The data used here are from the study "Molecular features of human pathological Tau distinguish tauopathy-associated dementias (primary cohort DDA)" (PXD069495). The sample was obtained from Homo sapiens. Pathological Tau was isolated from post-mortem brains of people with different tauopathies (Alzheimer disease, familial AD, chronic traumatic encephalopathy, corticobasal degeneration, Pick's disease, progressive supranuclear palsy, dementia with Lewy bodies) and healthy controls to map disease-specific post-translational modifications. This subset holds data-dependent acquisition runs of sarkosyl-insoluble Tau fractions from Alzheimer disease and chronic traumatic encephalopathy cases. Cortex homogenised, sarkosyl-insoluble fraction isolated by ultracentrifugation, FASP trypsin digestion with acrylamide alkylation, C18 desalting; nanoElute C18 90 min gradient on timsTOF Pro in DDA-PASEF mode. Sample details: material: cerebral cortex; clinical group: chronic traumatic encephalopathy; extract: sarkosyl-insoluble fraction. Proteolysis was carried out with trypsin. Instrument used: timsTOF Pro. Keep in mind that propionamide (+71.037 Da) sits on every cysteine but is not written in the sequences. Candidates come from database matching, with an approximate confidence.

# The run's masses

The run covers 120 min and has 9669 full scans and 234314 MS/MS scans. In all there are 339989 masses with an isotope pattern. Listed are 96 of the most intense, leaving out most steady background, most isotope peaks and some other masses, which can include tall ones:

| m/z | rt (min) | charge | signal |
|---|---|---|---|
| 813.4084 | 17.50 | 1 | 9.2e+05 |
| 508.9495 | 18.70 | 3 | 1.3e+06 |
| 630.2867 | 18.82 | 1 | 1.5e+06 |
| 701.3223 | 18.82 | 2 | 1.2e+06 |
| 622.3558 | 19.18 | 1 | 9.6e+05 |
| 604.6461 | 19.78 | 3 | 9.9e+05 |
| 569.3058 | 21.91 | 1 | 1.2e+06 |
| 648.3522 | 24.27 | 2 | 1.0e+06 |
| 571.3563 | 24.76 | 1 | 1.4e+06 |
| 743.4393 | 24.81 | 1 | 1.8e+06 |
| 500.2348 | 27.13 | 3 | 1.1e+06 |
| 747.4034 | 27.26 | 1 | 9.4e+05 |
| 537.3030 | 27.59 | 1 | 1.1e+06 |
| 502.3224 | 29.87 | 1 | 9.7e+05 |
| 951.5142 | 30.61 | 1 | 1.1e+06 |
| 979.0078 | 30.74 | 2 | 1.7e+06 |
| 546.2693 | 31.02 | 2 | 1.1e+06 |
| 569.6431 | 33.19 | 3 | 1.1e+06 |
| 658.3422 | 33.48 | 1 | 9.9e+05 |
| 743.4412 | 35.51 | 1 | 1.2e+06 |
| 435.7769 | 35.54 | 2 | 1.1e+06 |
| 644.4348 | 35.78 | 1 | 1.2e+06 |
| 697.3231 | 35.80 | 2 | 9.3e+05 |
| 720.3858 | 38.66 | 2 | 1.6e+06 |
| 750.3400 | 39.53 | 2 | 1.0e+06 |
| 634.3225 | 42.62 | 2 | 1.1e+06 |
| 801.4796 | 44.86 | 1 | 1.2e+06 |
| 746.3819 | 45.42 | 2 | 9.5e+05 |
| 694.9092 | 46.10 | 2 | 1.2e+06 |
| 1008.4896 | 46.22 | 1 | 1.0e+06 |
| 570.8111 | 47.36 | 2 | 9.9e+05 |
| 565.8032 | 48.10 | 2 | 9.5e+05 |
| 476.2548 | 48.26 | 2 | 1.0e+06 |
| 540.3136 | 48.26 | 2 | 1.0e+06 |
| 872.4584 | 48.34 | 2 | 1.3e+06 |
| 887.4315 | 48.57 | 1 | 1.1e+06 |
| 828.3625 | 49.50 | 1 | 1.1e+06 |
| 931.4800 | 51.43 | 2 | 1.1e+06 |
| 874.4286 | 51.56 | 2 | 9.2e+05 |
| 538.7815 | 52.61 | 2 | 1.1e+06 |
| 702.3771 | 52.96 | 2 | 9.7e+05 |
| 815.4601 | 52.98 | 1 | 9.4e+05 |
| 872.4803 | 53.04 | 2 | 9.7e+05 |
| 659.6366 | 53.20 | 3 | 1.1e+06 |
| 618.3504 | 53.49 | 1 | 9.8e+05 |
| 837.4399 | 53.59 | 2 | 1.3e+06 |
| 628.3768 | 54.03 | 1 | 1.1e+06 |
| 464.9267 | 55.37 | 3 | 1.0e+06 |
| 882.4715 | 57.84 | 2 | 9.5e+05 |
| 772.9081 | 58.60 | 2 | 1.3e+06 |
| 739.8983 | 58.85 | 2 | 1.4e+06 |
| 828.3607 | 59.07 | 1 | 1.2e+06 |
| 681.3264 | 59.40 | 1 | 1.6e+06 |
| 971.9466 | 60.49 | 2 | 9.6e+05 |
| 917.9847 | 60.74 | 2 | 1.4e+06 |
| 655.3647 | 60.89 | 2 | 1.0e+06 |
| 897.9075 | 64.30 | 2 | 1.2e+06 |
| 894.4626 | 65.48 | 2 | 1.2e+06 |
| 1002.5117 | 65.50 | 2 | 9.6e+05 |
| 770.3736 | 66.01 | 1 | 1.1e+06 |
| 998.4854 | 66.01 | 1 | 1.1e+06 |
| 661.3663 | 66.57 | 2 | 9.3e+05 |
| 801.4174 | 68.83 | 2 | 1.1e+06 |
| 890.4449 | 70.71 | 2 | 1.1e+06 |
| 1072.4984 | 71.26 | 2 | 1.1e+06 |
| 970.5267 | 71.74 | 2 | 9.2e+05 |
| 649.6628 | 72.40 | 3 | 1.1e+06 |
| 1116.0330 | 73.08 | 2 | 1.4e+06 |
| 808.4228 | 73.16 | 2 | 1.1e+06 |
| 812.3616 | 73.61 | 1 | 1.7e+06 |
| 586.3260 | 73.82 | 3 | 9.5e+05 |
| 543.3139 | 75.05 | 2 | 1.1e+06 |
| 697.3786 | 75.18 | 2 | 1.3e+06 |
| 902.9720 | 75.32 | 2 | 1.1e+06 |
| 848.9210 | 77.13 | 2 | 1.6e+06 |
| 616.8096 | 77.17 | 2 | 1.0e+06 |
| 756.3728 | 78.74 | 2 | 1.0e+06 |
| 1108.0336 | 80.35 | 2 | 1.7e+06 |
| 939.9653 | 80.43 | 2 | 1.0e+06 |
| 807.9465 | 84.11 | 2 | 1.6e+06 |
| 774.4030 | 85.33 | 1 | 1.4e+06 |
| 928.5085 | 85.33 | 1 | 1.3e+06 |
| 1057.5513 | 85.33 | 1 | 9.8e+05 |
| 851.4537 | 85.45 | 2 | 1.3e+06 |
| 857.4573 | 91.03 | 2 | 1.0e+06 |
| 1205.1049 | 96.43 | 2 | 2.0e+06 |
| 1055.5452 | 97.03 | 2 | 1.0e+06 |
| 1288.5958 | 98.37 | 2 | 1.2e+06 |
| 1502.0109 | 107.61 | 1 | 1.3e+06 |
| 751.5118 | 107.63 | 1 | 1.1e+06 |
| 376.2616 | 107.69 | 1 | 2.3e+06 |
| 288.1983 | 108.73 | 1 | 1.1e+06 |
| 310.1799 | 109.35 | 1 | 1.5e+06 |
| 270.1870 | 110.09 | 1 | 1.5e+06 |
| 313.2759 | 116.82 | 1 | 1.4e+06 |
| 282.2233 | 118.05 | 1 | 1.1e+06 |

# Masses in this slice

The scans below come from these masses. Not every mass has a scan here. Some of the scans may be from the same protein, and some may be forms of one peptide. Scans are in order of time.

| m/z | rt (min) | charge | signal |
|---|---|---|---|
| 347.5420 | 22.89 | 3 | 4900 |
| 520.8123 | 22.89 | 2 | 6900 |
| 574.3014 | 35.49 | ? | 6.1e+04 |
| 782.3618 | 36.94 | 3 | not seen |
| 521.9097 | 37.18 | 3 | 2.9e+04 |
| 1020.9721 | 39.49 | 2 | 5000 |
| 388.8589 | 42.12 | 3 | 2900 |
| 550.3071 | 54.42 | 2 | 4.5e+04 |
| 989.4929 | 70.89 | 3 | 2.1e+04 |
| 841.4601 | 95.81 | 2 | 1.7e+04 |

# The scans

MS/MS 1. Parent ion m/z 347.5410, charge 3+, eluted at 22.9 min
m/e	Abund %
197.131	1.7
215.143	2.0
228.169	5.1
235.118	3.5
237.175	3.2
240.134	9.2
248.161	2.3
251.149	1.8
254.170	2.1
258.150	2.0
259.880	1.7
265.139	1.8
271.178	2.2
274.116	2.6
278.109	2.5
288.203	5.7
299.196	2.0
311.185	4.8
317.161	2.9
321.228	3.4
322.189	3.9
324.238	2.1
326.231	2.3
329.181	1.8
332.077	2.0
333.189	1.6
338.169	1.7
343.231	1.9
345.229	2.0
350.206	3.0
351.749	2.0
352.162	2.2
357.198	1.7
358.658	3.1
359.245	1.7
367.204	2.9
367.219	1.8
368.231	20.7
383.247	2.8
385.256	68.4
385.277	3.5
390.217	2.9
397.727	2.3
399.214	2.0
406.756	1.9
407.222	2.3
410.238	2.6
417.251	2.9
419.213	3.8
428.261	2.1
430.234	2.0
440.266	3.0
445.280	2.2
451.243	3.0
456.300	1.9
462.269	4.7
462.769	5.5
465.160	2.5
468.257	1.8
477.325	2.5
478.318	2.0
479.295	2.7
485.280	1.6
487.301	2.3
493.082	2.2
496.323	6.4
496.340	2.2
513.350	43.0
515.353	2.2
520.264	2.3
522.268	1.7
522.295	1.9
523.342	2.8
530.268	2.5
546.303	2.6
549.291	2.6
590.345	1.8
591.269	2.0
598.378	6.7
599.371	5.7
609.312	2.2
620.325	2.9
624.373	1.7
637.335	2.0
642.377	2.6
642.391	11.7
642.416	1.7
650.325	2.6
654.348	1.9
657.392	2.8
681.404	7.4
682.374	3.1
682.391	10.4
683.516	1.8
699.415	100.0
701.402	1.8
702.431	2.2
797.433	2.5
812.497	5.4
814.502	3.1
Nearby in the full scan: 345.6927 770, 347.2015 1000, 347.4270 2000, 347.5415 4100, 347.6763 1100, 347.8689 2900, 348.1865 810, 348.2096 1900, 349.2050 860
Plausible peptides:
1) VELGEKPLR [confident]
Peak annotations: y2 288.203, y3 385.256, y4 513.350, y5 642.391, y6 699.415, y6++ 350.206, y7 812.497, y7++ 406.756, y2-NH3 271.178, y3-NH3 368.231, y4-NH3 496.323, y5-H2O 624.373, y6-H2O 681.404, y6-NH3 682.391, y8-H2O++ 462.269, y8-H2O++ M+1 462.769

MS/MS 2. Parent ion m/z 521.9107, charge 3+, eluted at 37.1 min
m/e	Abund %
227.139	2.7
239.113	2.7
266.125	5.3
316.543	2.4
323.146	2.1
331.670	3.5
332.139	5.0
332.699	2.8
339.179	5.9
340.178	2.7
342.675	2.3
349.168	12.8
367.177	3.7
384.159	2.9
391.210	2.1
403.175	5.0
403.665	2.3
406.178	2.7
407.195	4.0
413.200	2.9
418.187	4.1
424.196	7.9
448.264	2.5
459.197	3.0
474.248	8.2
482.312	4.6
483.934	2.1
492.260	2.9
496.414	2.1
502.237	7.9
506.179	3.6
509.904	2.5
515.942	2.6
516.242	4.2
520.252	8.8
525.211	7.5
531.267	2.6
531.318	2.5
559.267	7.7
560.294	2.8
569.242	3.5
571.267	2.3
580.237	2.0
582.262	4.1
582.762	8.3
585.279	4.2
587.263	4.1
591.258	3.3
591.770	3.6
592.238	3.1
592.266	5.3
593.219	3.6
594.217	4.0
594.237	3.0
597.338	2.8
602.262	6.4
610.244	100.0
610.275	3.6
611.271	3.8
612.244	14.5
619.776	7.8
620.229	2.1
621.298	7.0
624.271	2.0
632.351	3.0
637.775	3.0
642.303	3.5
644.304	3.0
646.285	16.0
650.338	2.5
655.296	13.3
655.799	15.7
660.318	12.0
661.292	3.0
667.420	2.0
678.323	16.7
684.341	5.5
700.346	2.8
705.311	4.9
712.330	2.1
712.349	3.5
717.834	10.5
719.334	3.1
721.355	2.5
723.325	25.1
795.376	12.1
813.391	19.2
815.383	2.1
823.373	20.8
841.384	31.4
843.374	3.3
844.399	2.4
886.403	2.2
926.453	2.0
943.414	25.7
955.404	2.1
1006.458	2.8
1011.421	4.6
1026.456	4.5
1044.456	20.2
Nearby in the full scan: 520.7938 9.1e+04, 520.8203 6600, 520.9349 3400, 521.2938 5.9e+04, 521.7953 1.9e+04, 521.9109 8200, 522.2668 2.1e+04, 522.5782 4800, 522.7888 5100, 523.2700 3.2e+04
Plausible peptides: no confident match

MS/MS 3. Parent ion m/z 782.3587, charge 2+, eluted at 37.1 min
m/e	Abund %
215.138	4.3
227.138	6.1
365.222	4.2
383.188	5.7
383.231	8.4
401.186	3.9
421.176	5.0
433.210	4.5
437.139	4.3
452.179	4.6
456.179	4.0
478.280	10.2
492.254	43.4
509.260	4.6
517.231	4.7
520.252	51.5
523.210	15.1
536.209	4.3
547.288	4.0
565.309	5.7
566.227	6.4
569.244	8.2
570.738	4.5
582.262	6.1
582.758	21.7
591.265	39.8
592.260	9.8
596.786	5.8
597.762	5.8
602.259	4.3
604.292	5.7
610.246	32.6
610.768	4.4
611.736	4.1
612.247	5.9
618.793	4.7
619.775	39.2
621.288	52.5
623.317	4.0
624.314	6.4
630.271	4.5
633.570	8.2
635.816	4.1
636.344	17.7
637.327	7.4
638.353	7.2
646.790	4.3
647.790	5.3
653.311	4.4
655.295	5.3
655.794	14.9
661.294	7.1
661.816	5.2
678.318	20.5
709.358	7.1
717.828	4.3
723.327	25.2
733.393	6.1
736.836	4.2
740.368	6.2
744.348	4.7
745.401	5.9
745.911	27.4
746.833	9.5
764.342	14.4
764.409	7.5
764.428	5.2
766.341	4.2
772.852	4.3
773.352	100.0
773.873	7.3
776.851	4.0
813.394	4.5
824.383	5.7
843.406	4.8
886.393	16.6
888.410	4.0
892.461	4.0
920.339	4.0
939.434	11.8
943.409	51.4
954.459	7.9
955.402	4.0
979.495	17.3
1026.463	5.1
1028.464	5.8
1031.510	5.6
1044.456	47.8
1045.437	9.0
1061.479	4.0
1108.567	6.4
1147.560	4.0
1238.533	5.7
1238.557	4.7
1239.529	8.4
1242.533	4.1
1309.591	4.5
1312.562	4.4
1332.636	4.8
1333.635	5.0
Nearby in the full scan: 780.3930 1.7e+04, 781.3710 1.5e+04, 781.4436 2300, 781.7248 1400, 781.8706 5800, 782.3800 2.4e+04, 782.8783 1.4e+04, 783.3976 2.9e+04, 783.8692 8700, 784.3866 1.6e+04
Plausible peptides:
1) (pyro)-ELSAHTGYLSCCR [doubtful]
Peak annotations: y3 523.210, y4 610.246, y5 723.327, y6 886.393, y7 943.409, y8 1044.456, y9++ 591.265, b4 383.188, b5 520.252, b6 621.288, b7 678.318, b9 954.459, y8-H2O 1026.463, y9-H2O++ 582.262, y9-NH3++ 582.758, y11-H2O++ 661.294, y12-H2O++ 717.828, a5 492.254, prec-H2O++ 773.352

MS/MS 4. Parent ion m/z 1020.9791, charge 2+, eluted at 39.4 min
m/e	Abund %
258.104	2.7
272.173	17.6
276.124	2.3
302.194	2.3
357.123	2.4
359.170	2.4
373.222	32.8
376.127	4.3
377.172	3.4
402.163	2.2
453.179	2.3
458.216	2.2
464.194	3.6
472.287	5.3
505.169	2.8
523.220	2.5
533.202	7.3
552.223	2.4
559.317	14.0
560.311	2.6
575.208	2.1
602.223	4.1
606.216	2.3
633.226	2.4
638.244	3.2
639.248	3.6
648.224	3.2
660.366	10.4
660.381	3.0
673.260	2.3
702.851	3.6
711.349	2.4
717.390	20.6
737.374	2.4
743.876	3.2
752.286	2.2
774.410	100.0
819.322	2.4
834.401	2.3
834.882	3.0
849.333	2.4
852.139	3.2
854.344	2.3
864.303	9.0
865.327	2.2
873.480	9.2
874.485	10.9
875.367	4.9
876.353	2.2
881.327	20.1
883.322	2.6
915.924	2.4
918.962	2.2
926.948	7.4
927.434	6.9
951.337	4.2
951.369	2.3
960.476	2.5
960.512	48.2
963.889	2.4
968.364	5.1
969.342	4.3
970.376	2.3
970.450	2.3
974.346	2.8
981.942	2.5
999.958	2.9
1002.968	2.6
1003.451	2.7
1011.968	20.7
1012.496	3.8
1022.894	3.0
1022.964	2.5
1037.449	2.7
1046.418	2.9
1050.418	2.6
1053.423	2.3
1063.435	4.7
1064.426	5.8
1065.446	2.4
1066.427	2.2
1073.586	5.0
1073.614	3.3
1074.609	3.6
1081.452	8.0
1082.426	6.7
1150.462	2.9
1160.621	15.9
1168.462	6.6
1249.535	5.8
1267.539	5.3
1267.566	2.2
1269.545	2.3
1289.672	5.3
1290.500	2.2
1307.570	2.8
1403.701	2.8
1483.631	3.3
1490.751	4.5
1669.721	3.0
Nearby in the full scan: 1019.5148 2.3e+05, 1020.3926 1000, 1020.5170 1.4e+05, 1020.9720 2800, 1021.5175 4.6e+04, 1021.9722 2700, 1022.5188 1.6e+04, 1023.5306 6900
Plausible peptides:
1) TSSTCSNESLSVGGTSVTPR [confident]
Peak annotations: y2 272.173, y3 373.222, y4 472.287, y5 559.317, y6 660.366, y7 717.390, y8 774.410, y9 873.480, y10 960.512, y11 1073.586, y12 1160.621, y13 1289.672, y14 1403.701, y15 1490.751, y18++ 926.948, y19++ 970.450, b3 276.124, b4 377.172, b6 638.244, b7 752.286, b8 881.327, b9 968.364, b10 1081.452, b11 1168.462, b12 1267.539, y15-NH3++ 737.374, b3-H2O 258.104, b5-H2O 533.202, b8-NH3 864.303, b9-NH3 951.337, b10-H2O 1063.435, b10-NH3 1064.426, b11-H2O 1150.462, b12-H2O 1249.535, prec-H2O++ 1011.968, int. CSN 376.127, int. CSNE 505.169

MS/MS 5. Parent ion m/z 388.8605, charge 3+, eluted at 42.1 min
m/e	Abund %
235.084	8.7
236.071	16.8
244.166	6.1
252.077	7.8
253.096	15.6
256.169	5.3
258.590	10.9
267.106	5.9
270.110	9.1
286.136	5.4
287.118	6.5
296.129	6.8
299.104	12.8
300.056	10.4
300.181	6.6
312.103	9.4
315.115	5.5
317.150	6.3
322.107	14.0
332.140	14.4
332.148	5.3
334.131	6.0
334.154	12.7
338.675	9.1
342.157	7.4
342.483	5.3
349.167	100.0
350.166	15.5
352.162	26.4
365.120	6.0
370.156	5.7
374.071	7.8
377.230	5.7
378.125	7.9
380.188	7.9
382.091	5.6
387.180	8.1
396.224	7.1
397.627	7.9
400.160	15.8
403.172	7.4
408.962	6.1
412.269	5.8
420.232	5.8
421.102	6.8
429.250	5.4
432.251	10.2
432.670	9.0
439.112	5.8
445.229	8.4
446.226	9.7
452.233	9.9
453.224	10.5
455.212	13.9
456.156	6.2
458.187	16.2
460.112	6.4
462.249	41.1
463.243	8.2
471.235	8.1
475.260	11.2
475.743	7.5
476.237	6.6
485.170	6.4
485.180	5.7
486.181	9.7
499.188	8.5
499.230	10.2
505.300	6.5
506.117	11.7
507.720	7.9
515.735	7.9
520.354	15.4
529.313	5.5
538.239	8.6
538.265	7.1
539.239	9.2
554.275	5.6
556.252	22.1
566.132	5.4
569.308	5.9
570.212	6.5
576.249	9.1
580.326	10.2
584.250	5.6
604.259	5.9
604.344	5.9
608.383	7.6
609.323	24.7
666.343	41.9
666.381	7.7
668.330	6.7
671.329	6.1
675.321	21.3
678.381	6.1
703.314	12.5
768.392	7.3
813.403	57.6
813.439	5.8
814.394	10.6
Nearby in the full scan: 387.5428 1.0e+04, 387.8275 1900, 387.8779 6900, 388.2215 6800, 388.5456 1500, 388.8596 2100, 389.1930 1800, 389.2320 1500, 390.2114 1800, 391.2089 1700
Plausible peptides:
1) VDHFGFICR [confident]
Peak annotations: y2 349.167, y3 462.249, y4 609.323, y5 666.343, y6 813.403, y7++ 475.743, b3 352.162, b4 499.230, b5 556.252, b6 703.314, y2-NH3 332.140, y3-NH3 445.229, b3-H2O 334.154, b5-H2O 538.239, a4 471.235, a6 675.321, int. HFG 342.157, int. DHF 400.160

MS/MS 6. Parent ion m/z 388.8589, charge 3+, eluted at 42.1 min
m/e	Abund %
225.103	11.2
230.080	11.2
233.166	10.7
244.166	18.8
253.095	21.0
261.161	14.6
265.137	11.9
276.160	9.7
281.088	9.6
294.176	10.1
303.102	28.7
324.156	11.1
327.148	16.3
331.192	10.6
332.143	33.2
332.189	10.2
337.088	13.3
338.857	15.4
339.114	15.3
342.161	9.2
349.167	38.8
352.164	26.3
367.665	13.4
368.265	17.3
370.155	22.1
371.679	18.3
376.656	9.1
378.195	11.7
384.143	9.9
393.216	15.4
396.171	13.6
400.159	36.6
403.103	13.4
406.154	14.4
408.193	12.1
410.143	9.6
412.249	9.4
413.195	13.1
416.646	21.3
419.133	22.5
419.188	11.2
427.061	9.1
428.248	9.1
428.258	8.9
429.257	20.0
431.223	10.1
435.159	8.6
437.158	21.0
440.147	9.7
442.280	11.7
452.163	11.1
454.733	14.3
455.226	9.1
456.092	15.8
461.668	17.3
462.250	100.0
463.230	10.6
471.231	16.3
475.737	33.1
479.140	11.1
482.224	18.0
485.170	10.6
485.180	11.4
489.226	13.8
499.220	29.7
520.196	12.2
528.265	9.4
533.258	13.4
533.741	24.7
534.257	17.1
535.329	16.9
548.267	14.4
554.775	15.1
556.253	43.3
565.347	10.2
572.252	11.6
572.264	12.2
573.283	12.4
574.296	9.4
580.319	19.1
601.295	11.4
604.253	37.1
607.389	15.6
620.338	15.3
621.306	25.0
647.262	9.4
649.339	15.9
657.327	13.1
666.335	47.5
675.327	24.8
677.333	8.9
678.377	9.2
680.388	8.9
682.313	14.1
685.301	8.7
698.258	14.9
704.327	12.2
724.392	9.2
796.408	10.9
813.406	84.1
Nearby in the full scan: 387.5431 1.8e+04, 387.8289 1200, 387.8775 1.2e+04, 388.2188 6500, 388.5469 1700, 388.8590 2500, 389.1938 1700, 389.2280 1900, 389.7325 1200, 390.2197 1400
Same precursor as scan 5 and at about the same time. Recurring here: that scan's b3, b4, b5, y2, y3, y5, y6 and y7++.
Plausible peptides:
1) VDHFGFICR [confident]
Peak annotations: y2 349.167, y3 462.250, y5 666.335, y6 813.406, y7++ 475.737, y8++ 533.258, b3 352.164, b4 499.220, b5 556.253, y2-NH3 332.143, b6-H2O 685.301, int. DHF 400.159, int. HFGF 489.226

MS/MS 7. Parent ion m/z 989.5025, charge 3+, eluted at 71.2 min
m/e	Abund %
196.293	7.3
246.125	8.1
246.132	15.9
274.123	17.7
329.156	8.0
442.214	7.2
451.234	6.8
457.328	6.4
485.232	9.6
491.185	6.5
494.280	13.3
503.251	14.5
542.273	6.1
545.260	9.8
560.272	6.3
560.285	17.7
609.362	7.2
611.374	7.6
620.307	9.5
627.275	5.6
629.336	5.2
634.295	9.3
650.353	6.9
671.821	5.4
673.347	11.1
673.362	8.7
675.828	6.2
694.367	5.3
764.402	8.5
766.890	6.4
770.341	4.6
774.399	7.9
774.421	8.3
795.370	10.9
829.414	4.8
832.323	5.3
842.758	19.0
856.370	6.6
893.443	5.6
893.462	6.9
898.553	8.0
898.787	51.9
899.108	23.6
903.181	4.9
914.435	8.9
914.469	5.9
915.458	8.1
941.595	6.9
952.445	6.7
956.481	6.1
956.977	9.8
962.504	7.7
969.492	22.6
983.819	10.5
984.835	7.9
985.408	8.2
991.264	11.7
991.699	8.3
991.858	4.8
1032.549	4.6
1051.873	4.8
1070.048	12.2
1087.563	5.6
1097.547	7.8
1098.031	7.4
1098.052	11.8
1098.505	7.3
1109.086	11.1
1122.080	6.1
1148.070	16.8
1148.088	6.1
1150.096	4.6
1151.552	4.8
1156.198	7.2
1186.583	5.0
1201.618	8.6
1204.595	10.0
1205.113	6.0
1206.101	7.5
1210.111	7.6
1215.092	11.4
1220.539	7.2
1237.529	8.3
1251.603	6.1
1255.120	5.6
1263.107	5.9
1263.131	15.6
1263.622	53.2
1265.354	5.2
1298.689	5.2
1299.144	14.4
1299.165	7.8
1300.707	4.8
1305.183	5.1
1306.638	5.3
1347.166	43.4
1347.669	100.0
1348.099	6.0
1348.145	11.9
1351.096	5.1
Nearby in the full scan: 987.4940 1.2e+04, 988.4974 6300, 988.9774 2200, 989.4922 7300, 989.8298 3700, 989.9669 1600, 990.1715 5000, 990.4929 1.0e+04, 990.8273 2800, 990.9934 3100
Plausible peptides:
1) CVPAPGAGASGGTSPSATQPNPAVFIFEHK [fairly confident]
Peak annotations: y4 560.285, y5 673.362, y10 1201.618, y11 1298.689, y13++ 764.402, y22++ 1122.080, y26++ 1263.131, y28++ 1347.166, b2 274.123, b4 442.214, b9 795.370, y4-H2O 542.273, y25-NH3++ 1206.101, a2 246.125, prec-NH3+++ 983.819, y28++ M+1 1347.669

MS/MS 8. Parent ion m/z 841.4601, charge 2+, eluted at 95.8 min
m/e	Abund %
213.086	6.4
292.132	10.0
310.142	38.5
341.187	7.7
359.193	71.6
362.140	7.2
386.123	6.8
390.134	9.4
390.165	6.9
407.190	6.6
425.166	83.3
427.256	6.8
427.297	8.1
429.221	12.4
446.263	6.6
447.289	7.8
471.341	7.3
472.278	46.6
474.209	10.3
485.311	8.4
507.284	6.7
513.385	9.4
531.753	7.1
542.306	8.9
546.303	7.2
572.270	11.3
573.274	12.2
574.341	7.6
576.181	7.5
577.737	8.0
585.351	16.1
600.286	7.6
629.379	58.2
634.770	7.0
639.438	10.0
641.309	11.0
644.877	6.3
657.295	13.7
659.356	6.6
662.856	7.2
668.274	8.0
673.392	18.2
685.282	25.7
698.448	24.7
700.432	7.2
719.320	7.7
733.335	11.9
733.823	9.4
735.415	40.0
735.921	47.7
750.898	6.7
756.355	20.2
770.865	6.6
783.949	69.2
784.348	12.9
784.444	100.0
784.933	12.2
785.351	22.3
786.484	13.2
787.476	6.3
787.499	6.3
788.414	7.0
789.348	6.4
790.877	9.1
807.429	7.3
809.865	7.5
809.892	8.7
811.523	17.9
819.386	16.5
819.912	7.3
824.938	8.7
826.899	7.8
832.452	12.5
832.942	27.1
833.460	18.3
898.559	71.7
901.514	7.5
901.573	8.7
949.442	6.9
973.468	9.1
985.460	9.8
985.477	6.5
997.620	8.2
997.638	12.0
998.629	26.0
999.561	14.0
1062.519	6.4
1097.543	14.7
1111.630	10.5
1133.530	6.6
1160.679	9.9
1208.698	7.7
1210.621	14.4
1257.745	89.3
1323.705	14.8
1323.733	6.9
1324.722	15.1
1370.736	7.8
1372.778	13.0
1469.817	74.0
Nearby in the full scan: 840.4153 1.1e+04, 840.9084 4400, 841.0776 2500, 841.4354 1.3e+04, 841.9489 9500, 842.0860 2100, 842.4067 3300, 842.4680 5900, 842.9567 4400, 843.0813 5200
Plausible peptides:
1) DPPDPYVSLLLLPDK [confident]
Peak annotations: y3 359.193, y4 472.278, y5 585.351, y6 698.448, y7 811.523, y8 898.559, y9 997.620, y10 1160.679, y11 1257.745, y11++ 629.379, y12 1372.778, y13 1469.817, y13++ 735.415, y14++ 783.949, b2 213.086, b3 310.142, b4 425.166, b6 685.282, b7 784.348, b10 1097.543, b11 1210.621, b12 1323.733, y3-H2O 341.187, b3-H2O 292.132, a7 756.355, prec-H2O++ 832.452, prec-NH3++ 832.942, int. PPDP 407.190, int. PDPYV 572.270, int. PYVSLL 673.392, y13++ M+1 735.921, y14++ M+1 784.444

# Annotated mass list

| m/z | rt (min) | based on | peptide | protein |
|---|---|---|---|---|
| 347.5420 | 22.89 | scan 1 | VELGEKPLR | ESYT1 |
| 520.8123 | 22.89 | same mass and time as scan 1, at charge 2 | VELGEKPLR | ESYT1 |
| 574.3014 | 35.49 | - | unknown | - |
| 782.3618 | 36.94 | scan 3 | (pyro)-ELSAHTGYLSCCR (only a guess) | GNB3, if the peptide is right |
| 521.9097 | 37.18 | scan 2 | unknown | - |
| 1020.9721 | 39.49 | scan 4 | TSSTCSNESLSVGGTSVTPR | TBC1D4 |
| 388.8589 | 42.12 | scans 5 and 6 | VDHFGFICR | TBC1D4 (or a close relative) |
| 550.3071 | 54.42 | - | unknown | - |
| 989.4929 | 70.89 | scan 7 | CVPAPGAGASGGTSPSATQPNPAVFIFEHK | TBC1D4 |
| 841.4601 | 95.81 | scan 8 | DPPDPYVSLLLLPDK | ESYT1 |

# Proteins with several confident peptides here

- Scans 1 and 8: 2 peptides of Extended synaptotagmin-1 (ESYT1, Q9BSJ8). These scans cover residues 184-192 and 1004-1018 of its 1104 residues.
- Scans 4, 5, 6 and 7: 3 peptides of TBC1 domain family member 4 (TBC1D4, O60343). These scans cover residues 93-122, 395-403 and 749-768 of its 1298 residues. 1 of the peptides could also come from a close relative.